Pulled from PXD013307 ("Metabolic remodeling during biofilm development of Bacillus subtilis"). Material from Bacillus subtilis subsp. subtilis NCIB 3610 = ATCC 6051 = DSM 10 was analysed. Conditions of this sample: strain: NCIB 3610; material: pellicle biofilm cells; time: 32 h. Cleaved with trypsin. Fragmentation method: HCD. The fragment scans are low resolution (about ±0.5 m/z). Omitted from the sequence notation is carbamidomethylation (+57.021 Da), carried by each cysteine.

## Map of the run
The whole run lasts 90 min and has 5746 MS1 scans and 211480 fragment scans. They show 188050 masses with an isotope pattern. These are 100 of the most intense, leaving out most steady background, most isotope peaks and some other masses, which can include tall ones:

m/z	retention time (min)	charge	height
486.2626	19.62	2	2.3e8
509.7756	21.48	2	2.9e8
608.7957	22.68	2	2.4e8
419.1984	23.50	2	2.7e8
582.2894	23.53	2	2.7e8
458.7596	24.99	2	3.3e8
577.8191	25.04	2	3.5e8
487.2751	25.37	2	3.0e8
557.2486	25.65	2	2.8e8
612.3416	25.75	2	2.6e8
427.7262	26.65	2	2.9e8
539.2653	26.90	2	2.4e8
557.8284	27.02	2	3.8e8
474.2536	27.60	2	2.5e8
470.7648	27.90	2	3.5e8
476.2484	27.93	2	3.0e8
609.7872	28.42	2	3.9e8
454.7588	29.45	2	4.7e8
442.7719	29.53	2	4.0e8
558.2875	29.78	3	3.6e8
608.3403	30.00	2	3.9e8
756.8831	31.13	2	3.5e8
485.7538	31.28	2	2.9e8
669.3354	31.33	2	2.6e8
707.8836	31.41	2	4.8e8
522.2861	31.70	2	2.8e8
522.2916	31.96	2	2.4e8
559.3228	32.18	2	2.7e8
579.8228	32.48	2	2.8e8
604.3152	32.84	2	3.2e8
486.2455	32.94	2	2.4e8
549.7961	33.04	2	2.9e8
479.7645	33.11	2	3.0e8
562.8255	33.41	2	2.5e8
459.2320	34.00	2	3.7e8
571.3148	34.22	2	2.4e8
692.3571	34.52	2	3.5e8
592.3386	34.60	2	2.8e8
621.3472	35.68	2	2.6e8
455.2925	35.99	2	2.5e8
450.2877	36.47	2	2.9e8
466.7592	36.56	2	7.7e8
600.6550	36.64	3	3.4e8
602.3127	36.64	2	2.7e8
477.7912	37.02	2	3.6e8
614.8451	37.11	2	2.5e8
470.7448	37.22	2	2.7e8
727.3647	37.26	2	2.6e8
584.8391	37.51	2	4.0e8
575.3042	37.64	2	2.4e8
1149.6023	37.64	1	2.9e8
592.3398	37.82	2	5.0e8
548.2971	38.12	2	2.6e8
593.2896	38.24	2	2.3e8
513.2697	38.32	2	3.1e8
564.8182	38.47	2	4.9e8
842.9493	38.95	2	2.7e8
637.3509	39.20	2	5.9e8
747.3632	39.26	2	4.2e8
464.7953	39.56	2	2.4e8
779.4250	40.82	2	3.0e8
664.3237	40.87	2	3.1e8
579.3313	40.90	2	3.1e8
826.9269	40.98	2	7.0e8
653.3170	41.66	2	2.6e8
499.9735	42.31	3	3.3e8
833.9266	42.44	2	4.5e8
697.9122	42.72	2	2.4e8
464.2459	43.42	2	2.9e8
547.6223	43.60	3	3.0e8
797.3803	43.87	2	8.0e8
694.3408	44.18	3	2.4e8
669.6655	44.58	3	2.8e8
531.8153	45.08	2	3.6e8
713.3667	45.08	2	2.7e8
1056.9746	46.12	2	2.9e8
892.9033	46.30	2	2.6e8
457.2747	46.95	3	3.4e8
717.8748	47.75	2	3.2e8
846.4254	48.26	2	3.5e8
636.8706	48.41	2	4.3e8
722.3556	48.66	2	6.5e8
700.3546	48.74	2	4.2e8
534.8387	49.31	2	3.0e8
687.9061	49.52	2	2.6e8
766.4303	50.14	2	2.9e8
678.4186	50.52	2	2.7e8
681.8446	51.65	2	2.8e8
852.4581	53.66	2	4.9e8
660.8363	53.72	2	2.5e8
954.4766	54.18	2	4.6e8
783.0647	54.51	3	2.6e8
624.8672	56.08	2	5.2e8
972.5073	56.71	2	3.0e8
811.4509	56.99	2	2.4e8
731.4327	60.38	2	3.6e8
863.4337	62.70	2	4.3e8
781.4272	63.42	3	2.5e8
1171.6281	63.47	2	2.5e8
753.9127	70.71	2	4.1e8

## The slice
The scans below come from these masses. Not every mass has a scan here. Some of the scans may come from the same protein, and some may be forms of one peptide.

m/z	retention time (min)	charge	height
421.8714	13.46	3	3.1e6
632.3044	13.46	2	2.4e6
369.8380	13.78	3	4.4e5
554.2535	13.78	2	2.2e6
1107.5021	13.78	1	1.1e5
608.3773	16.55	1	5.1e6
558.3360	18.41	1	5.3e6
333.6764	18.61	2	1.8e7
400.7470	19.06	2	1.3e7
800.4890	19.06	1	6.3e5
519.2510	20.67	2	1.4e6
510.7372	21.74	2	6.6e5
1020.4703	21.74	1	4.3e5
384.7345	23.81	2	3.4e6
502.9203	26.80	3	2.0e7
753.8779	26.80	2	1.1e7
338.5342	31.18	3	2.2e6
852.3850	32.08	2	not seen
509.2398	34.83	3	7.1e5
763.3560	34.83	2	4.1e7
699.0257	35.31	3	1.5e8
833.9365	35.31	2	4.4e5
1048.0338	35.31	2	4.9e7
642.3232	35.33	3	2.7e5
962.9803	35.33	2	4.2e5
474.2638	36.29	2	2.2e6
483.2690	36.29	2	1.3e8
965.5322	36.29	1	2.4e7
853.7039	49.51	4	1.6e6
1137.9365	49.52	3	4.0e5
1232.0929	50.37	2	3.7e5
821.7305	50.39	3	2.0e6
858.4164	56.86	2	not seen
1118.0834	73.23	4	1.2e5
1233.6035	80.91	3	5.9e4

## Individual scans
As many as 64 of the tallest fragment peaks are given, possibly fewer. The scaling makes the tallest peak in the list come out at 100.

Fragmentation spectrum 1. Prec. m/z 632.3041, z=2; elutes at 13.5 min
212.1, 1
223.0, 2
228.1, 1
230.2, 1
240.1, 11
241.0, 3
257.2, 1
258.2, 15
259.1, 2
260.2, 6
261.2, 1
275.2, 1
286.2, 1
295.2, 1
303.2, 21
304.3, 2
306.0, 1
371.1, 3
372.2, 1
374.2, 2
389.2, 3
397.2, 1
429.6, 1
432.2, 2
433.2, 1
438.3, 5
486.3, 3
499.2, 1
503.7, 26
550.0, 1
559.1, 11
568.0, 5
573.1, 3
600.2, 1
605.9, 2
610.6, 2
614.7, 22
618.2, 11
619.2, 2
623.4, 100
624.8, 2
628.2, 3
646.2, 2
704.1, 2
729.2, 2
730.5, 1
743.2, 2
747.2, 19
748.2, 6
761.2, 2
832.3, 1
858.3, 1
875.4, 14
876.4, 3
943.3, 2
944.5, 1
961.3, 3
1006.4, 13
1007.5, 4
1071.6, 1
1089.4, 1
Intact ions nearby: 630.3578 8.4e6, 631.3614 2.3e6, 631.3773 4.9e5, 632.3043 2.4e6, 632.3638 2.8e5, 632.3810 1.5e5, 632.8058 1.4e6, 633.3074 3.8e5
Peaks accounted for: 303.2 (y2 +KR), 618.2 (y5 +DAE), 747.2 (y6 +E), 875.4 (y7 +K), 438.3 (y7++), 1006.4 (y8 +M), 503.7 (y8++), 568.0 (y9++ +Q), 258.2 (b2 +EQ), 389.2 (b3 +M), 761.2 (b6 +KED), 961.3 (b8 +AE), 486.3 (y4-NH3), 240.1 (b2-H2O), 371.1 (b3-H2O), 628.2 (b5-H2O), 743.2 (b6-H2O), 943.3 (b8-H2O), 623.4 (parent-H2O++), 619.2 (y5 isotope), 748.2 (y6 isotope), 876.4 (y7 isotope), 944.5 (b8-H2O isotope), 1007.5 (y8 isotope)
Match: EQMKEDAEKR
Match probability: 0.99
Alternatives: -

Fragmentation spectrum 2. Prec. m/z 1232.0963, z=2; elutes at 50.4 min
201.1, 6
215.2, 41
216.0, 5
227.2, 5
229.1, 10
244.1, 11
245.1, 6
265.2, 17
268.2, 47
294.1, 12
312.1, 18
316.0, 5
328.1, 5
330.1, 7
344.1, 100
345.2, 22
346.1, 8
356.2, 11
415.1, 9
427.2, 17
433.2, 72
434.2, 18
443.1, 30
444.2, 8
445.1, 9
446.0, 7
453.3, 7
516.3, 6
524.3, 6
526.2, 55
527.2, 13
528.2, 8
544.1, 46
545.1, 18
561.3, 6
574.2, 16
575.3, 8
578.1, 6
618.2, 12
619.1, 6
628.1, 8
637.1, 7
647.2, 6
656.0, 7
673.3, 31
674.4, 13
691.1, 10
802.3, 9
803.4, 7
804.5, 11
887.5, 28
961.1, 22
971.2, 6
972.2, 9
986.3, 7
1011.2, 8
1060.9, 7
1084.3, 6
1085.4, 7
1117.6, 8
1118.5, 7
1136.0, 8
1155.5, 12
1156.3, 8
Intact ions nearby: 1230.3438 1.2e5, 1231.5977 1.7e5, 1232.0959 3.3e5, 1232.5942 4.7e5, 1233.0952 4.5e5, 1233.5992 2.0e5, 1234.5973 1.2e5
Peaks accounted for: 265.2 (y2 +VF), 433.2 (y4 +PA), 561.3 (y5 +K), 618.2 (y6 +G), 802.3 (y8 +LA), 1117.6 (y11 +AED), 1011.2 (y18++), 215.2 (b2 +DV), 344.1 (b3 +E), 443.1 (b4 +V), 544.1 (b5 +T), 691.1 (b6 +F), 526.2 (b5-H2O), 673.3 (b6-H2O), 316.0 (a3), 516.3 (a5), 415.1 (a4 or y4-H2O), 434.2 (y4 isotope), 444.2 (b4 isotope), 527.2 (b5-H2O isotope), 545.1 (b5 isotope), 619.1 (y6 isotope), 674.4 (b6-H2O isotope)
Match: DVEVTFPEEYHAEDLAGKPAVF
Match probability: 0.99
Alternatives: -

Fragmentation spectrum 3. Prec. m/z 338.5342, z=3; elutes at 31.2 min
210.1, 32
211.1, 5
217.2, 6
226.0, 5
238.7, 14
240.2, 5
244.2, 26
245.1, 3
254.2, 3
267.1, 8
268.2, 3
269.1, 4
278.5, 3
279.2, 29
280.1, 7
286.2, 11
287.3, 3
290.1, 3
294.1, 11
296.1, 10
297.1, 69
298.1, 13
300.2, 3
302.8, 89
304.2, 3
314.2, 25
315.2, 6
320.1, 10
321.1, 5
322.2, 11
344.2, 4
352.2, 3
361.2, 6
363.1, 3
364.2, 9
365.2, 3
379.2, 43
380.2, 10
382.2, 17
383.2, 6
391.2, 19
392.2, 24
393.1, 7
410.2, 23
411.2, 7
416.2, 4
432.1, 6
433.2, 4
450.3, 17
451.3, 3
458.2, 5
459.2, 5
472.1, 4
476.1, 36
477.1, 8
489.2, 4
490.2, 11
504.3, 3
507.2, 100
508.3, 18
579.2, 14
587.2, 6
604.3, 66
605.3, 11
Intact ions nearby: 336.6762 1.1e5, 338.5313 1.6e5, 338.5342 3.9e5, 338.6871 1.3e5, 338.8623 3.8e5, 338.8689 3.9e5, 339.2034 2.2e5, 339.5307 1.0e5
Peaks accounted for: 450.3 (y3 +FRK), 604.3 (y5 +PG), 302.8 (y5++), 297.1 (b3 +QVS(-h2o)), 410.2 (b4 +I), 210.1 (b2-H2O), 392.2 (b4-H2O), 269.1 (a3), 490.2 (y4-NH3 or b5-NH3), 507.2 (y4 or b5), 411.2 (b4 isotope), 451.3 (y3 isotope), 605.3 (y5 isotope)
Match: QVS(-h2o)IPGFRK
Match probability: 0.85
Alternatives: -

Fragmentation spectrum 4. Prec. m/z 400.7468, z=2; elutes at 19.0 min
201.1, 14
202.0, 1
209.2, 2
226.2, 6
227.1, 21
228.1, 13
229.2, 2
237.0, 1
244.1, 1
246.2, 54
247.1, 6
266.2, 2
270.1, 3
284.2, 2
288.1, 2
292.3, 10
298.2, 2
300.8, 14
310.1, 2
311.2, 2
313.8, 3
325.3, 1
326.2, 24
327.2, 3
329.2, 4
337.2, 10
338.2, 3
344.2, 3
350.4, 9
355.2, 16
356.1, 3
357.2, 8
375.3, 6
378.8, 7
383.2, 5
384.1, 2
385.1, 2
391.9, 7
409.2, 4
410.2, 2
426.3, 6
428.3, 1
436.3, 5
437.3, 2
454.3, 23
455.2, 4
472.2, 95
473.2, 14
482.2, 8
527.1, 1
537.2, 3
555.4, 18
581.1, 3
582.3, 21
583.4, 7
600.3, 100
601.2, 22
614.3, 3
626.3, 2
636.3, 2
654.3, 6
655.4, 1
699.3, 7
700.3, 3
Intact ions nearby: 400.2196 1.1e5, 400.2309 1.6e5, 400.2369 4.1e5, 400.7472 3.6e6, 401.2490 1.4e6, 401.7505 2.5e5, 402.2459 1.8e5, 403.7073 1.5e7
Peaks accounted for: 246.2 (y2 +VK), 375.3 (y3 +E), 472.2 (y4 +P), 600.3 (y5 +K), 300.8 (y5++), 699.3 (y6 +V), 350.4 (y6++), 201.1 (b2 +TV), 329.2 (b3 +K), 426.3 (b4 +P), 555.4 (b5 +E), 654.3 (b6 +V), 357.2 (y3-H2O), 454.3 (y4-H2O), 582.3 (y5-H2O), 311.2 (b3-H2O), 409.2 (b4-NH3), 537.2 (b5-H2O), 473.2 (y4 isotope), 601.2 (y5 isotope), 655.4 (b6 isotope), 700.3 (y6 isotope)
Match: TVKPEVK
Match probability: 0.99
Alternatives: -

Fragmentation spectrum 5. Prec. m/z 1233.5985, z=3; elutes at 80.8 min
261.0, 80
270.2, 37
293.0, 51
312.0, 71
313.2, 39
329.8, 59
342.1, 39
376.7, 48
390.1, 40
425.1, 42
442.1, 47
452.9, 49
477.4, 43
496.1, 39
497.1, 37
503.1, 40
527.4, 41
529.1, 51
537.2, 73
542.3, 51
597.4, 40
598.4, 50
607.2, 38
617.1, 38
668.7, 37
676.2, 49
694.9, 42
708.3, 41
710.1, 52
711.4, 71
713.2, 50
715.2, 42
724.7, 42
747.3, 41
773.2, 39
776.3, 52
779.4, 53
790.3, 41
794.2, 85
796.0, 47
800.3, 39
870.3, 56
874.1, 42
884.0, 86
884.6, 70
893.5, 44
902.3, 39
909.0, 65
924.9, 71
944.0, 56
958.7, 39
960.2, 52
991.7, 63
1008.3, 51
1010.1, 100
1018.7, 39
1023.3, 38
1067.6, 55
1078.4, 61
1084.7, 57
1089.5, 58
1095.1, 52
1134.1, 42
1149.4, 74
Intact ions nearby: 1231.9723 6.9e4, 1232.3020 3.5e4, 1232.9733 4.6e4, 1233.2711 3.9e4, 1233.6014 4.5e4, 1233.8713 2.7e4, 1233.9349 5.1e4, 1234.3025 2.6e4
Peaks accounted for: 261.0 (y3 +GGK), 390.1 (y4 +E), 537.2 (y5 +F), 794.2 (y8 +GEA), 1008.3 (y10 +VD), 442.1 (b4), 542.3 (b10++), 991.7 (b19++)
Match: QAELVVKEEGAVEEGNTVVLDFEGFVDGEAFEGGK via the M+1 peak
Match probability: 0.60
Alternatives: Q(deam)AELVVKEEGAVEEGNTVVLDFEGFVDGEAFEGGK (0.15)

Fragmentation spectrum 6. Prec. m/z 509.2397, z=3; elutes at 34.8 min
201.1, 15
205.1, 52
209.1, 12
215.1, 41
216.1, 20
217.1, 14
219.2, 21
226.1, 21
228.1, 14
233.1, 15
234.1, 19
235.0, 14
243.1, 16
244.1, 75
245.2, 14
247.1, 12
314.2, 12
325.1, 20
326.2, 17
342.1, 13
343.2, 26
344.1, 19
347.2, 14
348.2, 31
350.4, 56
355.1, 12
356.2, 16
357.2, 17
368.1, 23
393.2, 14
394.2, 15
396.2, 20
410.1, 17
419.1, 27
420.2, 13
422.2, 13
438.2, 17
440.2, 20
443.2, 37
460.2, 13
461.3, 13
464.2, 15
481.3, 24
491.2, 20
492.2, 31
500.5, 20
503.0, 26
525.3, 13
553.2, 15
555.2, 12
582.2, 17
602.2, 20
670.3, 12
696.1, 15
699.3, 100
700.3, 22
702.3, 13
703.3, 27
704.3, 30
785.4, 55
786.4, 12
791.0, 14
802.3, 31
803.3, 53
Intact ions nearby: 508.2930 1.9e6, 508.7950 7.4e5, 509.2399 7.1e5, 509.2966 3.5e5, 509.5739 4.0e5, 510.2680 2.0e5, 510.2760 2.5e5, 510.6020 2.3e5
Peaks accounted for: 602.2 (y5), 699.3 (y6 +P), 350.4 (y6++), 348.2 (b3 +M(ox)AE), 419.1 (b4 +A), 582.2 (b5 +Y), 696.1 (b6 +N), 356.2 (y3-H2O), 700.3 (y6 isotope)
Match: M(ox)AEAYNMPVENIK
Match probability: 0.99
Alternatives: -

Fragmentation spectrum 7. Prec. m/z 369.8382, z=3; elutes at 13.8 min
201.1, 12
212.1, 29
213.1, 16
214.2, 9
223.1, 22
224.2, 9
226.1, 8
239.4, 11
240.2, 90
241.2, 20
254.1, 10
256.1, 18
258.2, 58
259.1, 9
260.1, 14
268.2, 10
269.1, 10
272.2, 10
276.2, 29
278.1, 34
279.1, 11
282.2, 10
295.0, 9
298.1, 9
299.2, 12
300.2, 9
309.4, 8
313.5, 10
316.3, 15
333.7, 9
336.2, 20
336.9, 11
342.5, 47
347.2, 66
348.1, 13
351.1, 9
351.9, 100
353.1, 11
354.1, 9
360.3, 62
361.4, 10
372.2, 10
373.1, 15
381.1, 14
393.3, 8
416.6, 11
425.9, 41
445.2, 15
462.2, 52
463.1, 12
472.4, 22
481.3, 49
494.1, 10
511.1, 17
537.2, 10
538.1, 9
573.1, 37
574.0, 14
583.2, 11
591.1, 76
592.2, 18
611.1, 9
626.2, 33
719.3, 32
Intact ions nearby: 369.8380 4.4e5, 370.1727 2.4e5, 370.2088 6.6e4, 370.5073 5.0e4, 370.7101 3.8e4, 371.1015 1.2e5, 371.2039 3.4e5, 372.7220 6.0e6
Against scan 1, this peptide measures about 156.10 Da lighter. Recurring here: scan 1's b2. Moved by the same mass, divided by the ion's charge: scan 1's y5 to 462.2 (y4 here), y6 to 591.1 (y5 here), y7 to 719.3 (y6 here), y7++ to 360.3 (y6++ here), y8++ to 425.9 (y7++ here).
Peaks accounted for: 276.2 (y2 +EK), 347.2 (y3 +A), 462.2 (y4 +D), 591.1 (y5 +E), 719.3 (y6 +K), 360.3 (y6++), 425.9 (y7++ +M), 258.2 (b2 +EQ), 381.1 (b6++), 481.3 (b8++ +AE), 463.1 (y4 isotope), 592.2 (y5 isotope)
Match: EQMKEDAEK
Match probability: 0.99
Alternatives: -

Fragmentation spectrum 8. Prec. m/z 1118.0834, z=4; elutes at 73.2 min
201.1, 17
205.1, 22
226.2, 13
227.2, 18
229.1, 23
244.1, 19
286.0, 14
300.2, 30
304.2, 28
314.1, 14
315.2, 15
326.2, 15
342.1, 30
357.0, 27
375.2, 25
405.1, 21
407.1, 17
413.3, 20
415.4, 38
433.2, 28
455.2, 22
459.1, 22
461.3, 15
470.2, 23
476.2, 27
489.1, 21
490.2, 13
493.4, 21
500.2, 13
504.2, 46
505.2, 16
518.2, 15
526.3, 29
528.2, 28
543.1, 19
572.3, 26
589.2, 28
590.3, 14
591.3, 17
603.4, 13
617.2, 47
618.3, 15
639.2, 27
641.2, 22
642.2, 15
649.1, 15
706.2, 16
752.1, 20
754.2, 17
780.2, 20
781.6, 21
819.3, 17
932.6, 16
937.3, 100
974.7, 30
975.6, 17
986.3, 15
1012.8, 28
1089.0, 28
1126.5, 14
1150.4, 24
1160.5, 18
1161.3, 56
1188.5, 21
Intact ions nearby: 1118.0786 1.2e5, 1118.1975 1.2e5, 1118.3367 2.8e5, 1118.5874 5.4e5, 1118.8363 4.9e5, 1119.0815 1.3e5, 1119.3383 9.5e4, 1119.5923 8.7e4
Peaks accounted for: 375.2 (y3 +VEK), 603.4 (y5 +ID), 415.4 (y7++ +PE), 493.4 (y8++ +R), 649.1 (y11++ +PVD), 937.3 (y25+++), 974.7 (y26+++ +L), 205.1 (b2 +FG), 304.2 (b3 +V), 433.2 (b4 +E), 504.2 (b5 +A), 617.2 (b6 +L), 476.2 (a5), 505.2 (b5 isotope), 618.3 (b6 isotope)
Match: FGVEALYQDALDILLPVEYPKAVEEAGIEPVDRPEIDVEK
Match probability: 0.90
Alternatives: -

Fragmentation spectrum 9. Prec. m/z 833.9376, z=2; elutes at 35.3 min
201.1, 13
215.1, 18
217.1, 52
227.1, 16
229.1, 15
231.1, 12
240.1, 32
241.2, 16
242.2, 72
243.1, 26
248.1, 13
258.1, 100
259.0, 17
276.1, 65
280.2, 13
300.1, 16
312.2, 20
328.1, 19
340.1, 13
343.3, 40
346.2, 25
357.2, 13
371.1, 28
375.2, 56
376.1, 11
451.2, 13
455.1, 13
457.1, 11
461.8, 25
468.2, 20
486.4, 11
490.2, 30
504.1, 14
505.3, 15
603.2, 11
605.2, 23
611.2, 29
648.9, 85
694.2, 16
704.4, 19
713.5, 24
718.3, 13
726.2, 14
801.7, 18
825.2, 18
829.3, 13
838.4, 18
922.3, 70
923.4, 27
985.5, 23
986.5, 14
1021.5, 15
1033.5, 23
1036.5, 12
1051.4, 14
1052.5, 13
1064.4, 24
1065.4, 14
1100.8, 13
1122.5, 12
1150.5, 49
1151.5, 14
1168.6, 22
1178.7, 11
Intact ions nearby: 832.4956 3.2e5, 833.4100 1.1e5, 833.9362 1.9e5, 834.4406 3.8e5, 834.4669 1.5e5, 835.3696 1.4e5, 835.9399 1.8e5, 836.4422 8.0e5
Compared with scan 8, the neutral mass is about 2802.44 Da lighter. The peaks in common include that scan's y3, y5 and y11++.
Peaks accounted for: 276.1 (y2 +EK), 375.2 (y3 +V), 490.2 (y4 +D), 603.2 (y5 +I), 829.3 (y7 +PE), 985.5 (y8 +R), 648.9 (y11++ +PVD), 713.5 (y12++ +E), 242.2 (b3 +AGI), 371.1 (b4 +E), 468.2 (b5 +P), 838.4 (b8 +VDR), 1064.4 (b10 +PE), 258.1 (y2-H2O), 1036.5 (a10), 376.1 (y3 isotope), 986.5 (y8 isotope), 1065.4 (b10 isotope)
Match: AGIEPVDRPEIDVEK
Match probability: 0.99
Alternatives: -

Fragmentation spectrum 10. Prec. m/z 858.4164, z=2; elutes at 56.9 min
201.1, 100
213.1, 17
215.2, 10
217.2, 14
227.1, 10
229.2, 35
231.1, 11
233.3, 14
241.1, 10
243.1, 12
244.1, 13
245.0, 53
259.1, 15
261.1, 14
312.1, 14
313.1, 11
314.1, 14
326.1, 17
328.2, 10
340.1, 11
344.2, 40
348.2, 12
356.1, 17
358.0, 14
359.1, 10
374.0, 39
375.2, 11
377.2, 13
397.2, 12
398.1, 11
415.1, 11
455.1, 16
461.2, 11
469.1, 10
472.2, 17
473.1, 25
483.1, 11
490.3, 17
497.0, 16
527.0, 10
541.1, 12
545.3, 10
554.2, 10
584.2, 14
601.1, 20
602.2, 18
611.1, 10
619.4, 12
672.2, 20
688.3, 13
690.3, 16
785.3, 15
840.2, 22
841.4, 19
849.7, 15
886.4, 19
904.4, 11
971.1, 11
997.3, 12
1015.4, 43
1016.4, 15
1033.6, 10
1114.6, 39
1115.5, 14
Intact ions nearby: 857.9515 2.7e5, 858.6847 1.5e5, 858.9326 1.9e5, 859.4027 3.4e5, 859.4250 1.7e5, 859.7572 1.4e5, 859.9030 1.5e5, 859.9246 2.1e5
Peaks accounted for: no assignments
Match: none found

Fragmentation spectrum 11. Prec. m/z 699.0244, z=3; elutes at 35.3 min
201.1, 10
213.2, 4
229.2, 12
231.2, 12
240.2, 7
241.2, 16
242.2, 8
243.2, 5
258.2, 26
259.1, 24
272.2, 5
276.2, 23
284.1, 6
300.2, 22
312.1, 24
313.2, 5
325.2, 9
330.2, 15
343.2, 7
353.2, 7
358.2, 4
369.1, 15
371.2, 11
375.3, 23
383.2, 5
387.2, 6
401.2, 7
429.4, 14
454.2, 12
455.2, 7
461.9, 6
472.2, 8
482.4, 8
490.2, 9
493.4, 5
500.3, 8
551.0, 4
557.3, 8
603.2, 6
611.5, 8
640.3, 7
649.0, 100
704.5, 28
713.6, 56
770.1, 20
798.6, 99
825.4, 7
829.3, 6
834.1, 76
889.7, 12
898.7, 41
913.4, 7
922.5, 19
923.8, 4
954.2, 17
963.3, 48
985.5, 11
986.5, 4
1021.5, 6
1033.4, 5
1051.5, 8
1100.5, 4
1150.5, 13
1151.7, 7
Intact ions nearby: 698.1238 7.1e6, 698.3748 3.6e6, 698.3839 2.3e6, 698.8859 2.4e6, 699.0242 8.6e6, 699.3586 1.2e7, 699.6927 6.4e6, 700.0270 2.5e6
Compared with scan 9, the neutral mass is about 428.19 Da heavier. The two peak together, so the shorter may have broken off the longer in the ion source. The peaks in common include that scan's y2, y3, y4, y7, y8, y11++ and y12++.
Peaks accounted for: 276.2 (y2 +EK), 375.3 (y3 +V), 490.2 (y4 +D), 829.3 (y7 +PEI), 985.5 (y8 +R), 493.4 (y8++), 1100.5 (y9 +D), 551.0 (y9++), 649.0 (y11++ +PV), 713.6 (y12++ +E), 770.1 (y13++ +I), 798.6 (y14++ +G), 834.1 (y15++ +A), 898.7 (y16++ +E), 963.3 (y17++ +E), 300.2 (b3 +AVE), 429.4 (b4 +E), 500.3 (b5 +A), 557.3 (b6 +G), 258.2 (y2-H2O), 704.5 (y12-H2O++), 889.7 (y16-H2O++), 954.2 (y17-H2O++), 482.4 (b5-H2O), 272.2 (a3), 472.2 (y4-H2O or a5), 986.5 (y8 isotope)
Match: AVEEAGIEPVDRPEIDVEK
Match probability: 0.99
Alternatives: -

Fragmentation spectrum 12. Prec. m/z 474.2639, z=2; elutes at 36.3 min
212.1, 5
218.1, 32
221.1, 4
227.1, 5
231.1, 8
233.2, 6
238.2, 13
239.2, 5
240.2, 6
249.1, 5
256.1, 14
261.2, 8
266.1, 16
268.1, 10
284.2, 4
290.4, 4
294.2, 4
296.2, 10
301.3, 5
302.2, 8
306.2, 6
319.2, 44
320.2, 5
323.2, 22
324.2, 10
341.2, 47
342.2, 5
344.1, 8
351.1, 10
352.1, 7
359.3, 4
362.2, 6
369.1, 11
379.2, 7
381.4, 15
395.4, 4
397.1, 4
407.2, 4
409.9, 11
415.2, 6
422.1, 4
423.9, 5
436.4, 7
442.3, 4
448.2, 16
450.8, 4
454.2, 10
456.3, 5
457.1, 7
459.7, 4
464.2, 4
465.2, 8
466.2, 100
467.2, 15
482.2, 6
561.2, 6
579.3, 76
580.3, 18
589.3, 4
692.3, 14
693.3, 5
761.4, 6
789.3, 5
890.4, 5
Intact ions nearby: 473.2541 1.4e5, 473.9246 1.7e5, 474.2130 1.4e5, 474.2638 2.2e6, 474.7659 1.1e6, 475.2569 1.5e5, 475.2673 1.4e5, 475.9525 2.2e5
Peaks accounted for: 218.1 (y2 +AK), 319.2 (y3 +T), 466.2 (y4 +F), 579.3 (y5 +I), 692.3 (y6 +L), 761.4 (y7 +S(-h2o)), 381.4 (y7++), 890.4 (y8 +E), 256.1 (b3 +GES(-h2o)), 369.1 (b4 +L), 482.2 (b5 +I), 302.2 (y3-NH3), 448.2 (y4-H2O), 238.2 (b3-H2O), 351.1 (b4-H2O), 464.2 (b5-H2O), 454.2 (a5), 467.2 (y4 isotope), 580.3 (y5 isotope), 693.3 (y6 isotope)
Match: GES(-h2o)LIFTAK
Match probability: 0.90
Alternatives: -

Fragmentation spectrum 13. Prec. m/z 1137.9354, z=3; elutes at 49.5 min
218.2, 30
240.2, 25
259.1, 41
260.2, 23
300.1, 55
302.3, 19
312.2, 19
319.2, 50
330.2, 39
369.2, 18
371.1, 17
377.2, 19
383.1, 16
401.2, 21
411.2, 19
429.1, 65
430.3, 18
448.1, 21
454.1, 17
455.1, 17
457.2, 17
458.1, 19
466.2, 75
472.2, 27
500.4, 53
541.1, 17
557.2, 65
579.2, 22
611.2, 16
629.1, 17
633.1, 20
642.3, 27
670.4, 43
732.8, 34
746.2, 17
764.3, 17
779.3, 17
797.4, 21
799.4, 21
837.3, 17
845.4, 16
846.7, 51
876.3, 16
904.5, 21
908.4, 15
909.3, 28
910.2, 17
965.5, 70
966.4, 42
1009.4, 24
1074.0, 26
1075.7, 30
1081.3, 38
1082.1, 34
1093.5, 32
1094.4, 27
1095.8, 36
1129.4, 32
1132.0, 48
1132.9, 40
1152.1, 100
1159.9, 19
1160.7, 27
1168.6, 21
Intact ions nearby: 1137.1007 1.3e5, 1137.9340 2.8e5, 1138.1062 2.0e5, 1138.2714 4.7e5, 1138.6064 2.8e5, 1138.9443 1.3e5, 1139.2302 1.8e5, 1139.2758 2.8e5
Compared with scan 11, the neutral mass is about 1316.73 Da heavier. Shared peaks include that scan's b3, b4, b5 and b6. Moved by the same mass, divided by the ion's charge: that scan's y8++ to 1152.1 (y20++ here).
Peaks accounted for: 218.2 (y2 +AK), 319.2 (y3 +T), 466.2 (y4 +F), 579.2 (y5 +I), 779.3 (y7 +SL), 908.4 (y8 +E), 965.5 (y9 +G), 1093.5 (y10 +K), 846.7 (y15++), 1074.0 (y19++), 1152.1 (y20++ +R), 1081.3 (y29+++), 300.1 (b3 +AVE), 429.1 (b4 +E), 500.4 (b5 +A), 557.2 (b6 +G), 670.4 (b7 +I), 799.4 (b8 +E), 1095.8 (b20++), 411.2 (b4-H2O), 401.2 (a4), 472.2 (a5), 1132.0 (parent-H2O+++), 430.3 (b4 isotope), 966.4 (y9 isotope), 1094.4 (y10 isotope)
Match: AVEEAGIEPVDRPEIDVEKIEKGESLIFTAK
Match probability: 0.99
Alternatives: -

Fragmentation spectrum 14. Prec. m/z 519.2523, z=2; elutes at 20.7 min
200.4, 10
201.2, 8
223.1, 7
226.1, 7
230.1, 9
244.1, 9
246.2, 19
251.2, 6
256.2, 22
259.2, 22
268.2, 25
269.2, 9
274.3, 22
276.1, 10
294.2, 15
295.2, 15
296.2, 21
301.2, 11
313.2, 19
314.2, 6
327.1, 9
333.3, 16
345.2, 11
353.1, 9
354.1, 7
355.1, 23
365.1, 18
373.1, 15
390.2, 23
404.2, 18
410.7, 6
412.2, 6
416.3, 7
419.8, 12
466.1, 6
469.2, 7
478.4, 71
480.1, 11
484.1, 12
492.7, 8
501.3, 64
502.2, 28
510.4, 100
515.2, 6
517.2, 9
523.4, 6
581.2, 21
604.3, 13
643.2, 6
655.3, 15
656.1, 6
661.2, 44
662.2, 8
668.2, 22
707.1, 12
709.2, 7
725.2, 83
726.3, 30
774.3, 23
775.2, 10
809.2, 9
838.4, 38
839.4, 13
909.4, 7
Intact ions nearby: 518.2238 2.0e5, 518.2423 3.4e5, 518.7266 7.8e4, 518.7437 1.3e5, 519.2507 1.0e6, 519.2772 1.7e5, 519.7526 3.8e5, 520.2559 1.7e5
Peaks accounted for: 294.2 (y2 +M(ox)K), 365.1 (y3 +A), 480.1 (y4 +D), 581.2 (y5 +T), 668.2 (y6 +S), 725.2 (y7 +G), 838.4 (y8 +I), 419.8 (y8++), 909.4 (y9 +A), 313.2 (b3 +QAI), 276.1 (y2-H2O), 410.7 (y8-H2O++), 296.2 (b3-NH3), 353.1 (b4-NH3), 655.3 (b7-H2O), 510.4 (parent-H2O++), 656.1 (b7-H2O isotope), 726.3 (y7 isotope), 839.4 (y8 isotope)
Match: QAIGSTDAM(ox)K
Match probability: 0.99
Alternatives: -

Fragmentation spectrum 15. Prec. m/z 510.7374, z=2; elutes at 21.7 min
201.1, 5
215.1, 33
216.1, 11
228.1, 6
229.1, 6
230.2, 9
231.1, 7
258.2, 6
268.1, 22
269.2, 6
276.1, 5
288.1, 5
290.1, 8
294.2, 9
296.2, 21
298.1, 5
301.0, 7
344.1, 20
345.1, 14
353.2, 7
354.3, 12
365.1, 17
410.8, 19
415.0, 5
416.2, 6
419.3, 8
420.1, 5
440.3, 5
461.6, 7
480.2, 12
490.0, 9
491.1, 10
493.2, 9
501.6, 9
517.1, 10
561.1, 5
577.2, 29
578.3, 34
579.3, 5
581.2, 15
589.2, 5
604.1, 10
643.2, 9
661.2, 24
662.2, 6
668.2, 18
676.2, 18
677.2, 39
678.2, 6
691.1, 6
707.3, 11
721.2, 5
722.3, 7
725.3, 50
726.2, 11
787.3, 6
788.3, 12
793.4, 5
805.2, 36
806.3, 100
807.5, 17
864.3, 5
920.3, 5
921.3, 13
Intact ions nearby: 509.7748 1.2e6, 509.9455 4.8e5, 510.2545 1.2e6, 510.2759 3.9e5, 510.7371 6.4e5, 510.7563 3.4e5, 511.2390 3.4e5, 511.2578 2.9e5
Compared with scan 14, this peptide measures about 17.03 Da lighter. The peaks in common include scan 14's y2, y3, y4, y5, y6 and y7. Moved by the same mass: that scan's b3 to 296.2.
Peaks accounted for: 294.2 (y2 +M(ox)K), 365.1 (y3 +A), 480.2 (y4 +D), 581.2 (y5 +T), 668.2 (y6 +S), 725.3 (y7 +G), 296.2 (b3 +(pyro)-QAI), 353.2 (b4 +G), 440.3 (b5 +S), 276.1 (y2-H2O), 707.3 (y7-H2O), 268.1 (a3), 501.6 (parent-H2O++), 726.2 (y7 isotope)
Match: (pyro)-QAIGSTDAM(ox)K
Match probability: 0.99
Alternatives: -

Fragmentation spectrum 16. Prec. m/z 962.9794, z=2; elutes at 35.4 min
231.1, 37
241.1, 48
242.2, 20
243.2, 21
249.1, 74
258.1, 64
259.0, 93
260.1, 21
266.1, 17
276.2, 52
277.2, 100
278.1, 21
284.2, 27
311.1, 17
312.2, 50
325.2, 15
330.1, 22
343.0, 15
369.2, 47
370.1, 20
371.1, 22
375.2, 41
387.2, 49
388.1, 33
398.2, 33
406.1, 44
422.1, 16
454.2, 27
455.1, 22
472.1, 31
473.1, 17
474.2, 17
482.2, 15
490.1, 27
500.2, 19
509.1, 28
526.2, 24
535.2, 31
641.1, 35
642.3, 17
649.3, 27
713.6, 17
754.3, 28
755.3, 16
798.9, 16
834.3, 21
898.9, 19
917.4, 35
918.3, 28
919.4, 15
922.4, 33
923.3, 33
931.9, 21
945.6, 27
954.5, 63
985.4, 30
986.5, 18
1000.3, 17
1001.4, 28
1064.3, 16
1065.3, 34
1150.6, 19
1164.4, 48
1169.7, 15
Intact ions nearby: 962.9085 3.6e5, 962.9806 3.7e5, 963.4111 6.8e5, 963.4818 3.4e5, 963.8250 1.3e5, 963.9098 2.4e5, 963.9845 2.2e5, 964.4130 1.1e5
Against scan 11, this peptide measures about 170.11 Da lighter. The two peak together, so the shorter may have broken off the longer in the ion source. Shared peaks include scan 11's y2, y3, y4 and y12++. Moved by the same mass: scan 11's b4 to 259.0 (b2 here), b5 to 330.1 (b3 here), b6 to 387.2 (b4 here).
Peaks accounted for: 276.2 (y2 +EK), 375.2 (y3 +V), 490.1 (y4 +D), 713.6 (y12++), 259.0 (b2 +EE), 330.1 (b3 +A), 387.2 (b4 +G), 500.2 (b5 +I), 241.1 (b2-H2O), 312.2 (b3-H2O), 369.2 (b4-H2O), 482.2 (b5-H2O), 922.4 (b9-H2O), 231.1 (a2)
Match: EEAGIEPVDRPEIDVEK
Match probability: 0.99
Alternatives: -

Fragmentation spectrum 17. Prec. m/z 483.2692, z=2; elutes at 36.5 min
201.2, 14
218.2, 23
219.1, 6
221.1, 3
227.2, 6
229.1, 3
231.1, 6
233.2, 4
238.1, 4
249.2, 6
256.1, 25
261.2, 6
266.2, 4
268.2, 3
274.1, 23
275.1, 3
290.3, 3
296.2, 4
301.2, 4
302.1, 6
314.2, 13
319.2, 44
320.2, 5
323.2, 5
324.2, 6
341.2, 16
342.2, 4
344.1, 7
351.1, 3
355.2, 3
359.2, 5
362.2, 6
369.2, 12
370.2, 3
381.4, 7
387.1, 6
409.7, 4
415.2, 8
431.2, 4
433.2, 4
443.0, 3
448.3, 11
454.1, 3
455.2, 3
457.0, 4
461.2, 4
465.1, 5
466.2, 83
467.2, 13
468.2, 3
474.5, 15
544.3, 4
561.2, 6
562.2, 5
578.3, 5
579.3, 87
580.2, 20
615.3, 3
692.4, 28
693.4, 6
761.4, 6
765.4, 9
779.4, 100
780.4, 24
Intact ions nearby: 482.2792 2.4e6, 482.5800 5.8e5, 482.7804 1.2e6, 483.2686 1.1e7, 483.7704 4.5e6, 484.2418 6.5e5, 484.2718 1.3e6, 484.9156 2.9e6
Relative to scan 12, the neutral mass is about 18.01 Da heavier. Shared peaks include scan 12's y2, y3, y4, y5 and y6. Shifted by that mass: scan 12's b3 to 274.1, b4 to 387.1, y7 to 779.4.
Peaks accounted for: 218.2 (y2 +AK), 319.2 (y3 +T), 466.2 (y4 +F), 579.3 (y5 +I), 692.4 (y6 +L), 779.4 (y7 +S), 274.1 (b3 +GES), 387.1 (b4 +L), 201.2 (y2-NH3), 302.1 (y3-NH3), 448.3 (y4-H2O), 761.4 (y7-H2O), 256.1 (b3-H2O), 359.2 (a4), 474.5 (parent-H2O++), 467.2 (y4 isotope), 580.2 (y5 isotope), 693.4 (y6 isotope), 780.4 (y7 isotope)
Match: GESLIFTAK
Match probability: 0.98
Alternatives: -

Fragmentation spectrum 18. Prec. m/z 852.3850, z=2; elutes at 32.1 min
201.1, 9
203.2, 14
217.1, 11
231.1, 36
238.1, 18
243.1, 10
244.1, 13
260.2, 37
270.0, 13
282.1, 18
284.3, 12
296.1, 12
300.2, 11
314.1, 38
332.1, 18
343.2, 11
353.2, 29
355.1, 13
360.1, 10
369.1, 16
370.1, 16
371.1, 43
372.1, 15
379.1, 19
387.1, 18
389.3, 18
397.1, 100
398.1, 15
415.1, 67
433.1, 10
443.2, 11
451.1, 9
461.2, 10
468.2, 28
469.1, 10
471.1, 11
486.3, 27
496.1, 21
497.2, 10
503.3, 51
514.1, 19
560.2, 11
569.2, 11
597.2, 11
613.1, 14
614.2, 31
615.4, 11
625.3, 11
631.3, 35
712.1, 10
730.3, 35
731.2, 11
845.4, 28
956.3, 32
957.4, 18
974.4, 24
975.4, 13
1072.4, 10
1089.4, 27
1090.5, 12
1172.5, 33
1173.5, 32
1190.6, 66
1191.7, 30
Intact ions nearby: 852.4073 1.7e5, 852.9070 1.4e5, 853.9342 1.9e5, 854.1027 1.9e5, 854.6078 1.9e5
Peaks accounted for: no assignments
Match: not identified

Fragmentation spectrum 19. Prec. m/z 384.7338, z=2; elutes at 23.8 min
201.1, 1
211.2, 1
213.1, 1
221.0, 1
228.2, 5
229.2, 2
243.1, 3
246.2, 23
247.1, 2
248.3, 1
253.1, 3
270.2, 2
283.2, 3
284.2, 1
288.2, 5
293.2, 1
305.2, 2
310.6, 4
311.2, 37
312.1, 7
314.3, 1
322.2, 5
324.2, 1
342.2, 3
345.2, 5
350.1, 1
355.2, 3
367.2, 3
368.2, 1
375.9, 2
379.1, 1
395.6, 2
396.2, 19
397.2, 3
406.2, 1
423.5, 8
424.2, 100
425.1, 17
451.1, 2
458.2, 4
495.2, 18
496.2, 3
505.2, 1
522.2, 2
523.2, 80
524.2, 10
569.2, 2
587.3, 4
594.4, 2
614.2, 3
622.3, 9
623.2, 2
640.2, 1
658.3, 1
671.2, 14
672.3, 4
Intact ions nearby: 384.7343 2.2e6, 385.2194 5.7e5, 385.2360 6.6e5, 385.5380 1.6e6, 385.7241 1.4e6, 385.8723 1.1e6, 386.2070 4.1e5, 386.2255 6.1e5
Peaks accounted for: no assignments
Match: no confident match

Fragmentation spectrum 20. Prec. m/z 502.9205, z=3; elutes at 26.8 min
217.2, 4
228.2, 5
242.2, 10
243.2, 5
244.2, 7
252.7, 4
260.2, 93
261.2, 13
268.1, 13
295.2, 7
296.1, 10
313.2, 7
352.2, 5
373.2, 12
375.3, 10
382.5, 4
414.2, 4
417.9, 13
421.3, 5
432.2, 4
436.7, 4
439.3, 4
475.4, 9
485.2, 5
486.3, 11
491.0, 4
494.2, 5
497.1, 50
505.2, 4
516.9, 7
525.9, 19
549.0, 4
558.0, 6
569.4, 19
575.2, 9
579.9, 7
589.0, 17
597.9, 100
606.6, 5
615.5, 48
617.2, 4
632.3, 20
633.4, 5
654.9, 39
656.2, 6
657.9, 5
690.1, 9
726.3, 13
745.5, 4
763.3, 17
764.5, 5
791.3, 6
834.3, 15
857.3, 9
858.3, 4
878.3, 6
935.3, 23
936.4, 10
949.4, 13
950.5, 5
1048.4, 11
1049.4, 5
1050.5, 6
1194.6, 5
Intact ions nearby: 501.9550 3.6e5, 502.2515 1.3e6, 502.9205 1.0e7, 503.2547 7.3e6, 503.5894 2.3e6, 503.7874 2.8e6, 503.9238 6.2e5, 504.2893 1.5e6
Compared with scan 14, the neutral mass is about 469.25 Da heavier. Shared peaks include scan 14's b3. Moved by the same mass: scan 14's y2 to 763.3 (y6 here), y3 to 834.3 (y7 here), y4 to 949.4 (y8 here), y5 to 1050.5 (y9 here), y7 to 1194.6 (y11 here).
Peaks accounted for: 260.2 (y2 +LK), 375.3 (y3 +D), 252.7 (y4++ +E), 632.3 (y5 +K), 763.3 (y6 +M), 834.3 (y7 +A), 417.9 (y7++), 949.4 (y8 +D), 475.4 (y8++), 1050.5 (y9 +T), 525.9 (y9++), 569.4 (y10++ +S), 1194.6 (y11 +G), 597.9 (y11++), 690.1 (y13++ +AI), 313.2 (b3 +QAI), 242.2 (y2-H2O), 486.3 (y4-H2O), 589.0 (y11-H2O++), 295.2 (b3-H2O), 296.1 (b3-NH3), 352.2 (b4-H2O), 439.3 (b5-H2O), 726.3 (b8-H2O), 857.3 (b9-H2O), 615.5 (b12-H2O++), 497.1 (parent-H2O+++), 633.4 (y5 isotope), 764.5 (y6 isotope), 950.5 (y8 isotope)
Match: QAIGSTDAMKEDLK
Match probability: 0.99
Alternatives: -

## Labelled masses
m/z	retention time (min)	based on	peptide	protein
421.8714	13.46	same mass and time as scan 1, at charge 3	EQMKEDAEKR	tig
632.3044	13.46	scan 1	EQMKEDAEKR	tig
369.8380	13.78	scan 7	EQMKEDAEK	tig
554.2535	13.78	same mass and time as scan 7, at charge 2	EQMKEDAEK	tig
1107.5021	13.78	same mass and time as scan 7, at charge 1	EQMKEDAEK	tig
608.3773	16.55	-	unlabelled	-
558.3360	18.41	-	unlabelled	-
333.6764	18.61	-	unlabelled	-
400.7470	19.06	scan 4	TVKPEVK	tig
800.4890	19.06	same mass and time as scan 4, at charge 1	TVKPEVK	tig
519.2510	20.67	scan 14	QAIGSTDAM(ox)K	tig
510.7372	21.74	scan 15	(pyro)-QAIGSTDAM(ox)K	tig
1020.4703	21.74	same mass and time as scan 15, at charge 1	(pyro)-QAIGSTDAM(ox)K	tig
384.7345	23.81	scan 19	unlabelled	-
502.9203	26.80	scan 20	QAIGSTDAMKEDLK	tig
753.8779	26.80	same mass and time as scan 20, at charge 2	QAIGSTDAMKEDLK	tig
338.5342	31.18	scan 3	QVS(-h2o)IPGFRK	tig
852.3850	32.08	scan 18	unlabelled	-
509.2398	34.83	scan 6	M(ox)AEAYNMPVENIK	tig
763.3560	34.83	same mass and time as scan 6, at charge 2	M(ox)AEAYNMPVENIK	tig
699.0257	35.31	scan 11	AVEEAGIEPVDRPEIDVEK	tig
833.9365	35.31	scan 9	AGIEPVDRPEIDVEK	tig
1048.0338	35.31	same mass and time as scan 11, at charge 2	AVEEAGIEPVDRPEIDVEK	tig
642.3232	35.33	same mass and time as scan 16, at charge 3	EEAGIEPVDRPEIDVEK	tig
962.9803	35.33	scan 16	EEAGIEPVDRPEIDVEK	tig
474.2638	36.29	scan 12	GES(-h2o)LIFTAK	tig
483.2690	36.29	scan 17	GESLIFTAK	tig
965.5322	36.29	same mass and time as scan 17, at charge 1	GESLIFTAK	tig
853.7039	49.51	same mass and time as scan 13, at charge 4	AVEEAGIEPVDRPEIDVEKIEKGESLIFTAK	tig
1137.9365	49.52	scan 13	AVEEAGIEPVDRPEIDVEKIEKGESLIFTAK	tig
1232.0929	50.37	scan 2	DVEVTFPEEYHAEDLAGKPAVF	tig
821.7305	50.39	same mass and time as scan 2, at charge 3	DVEVTFPEEYHAEDLAGKPAVF	tig
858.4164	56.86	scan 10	unlabelled	-
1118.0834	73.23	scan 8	FGVEALYQDALDILLPVEYPKAVEEAGIEPVDRPEIDVEK	tig
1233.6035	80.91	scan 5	QAELVVKEEGAVEEGNTVVLDFEGFVDGEAFEGGK via the M+1 peak (uncertain)	tig, if the peptide is right

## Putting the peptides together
- Scans 1, 2, 3, 4, 6, 7, 8, 9, 11, 12, 13, 14, 15, 16, 17 and 20: 14 peptides of Trigger factor (tig, P80698). These scans cover residues 38-46, 58-109, 111-117, 214-235, 347-356 and 386-412 of its 424 residues. Scan 5 may belong here too.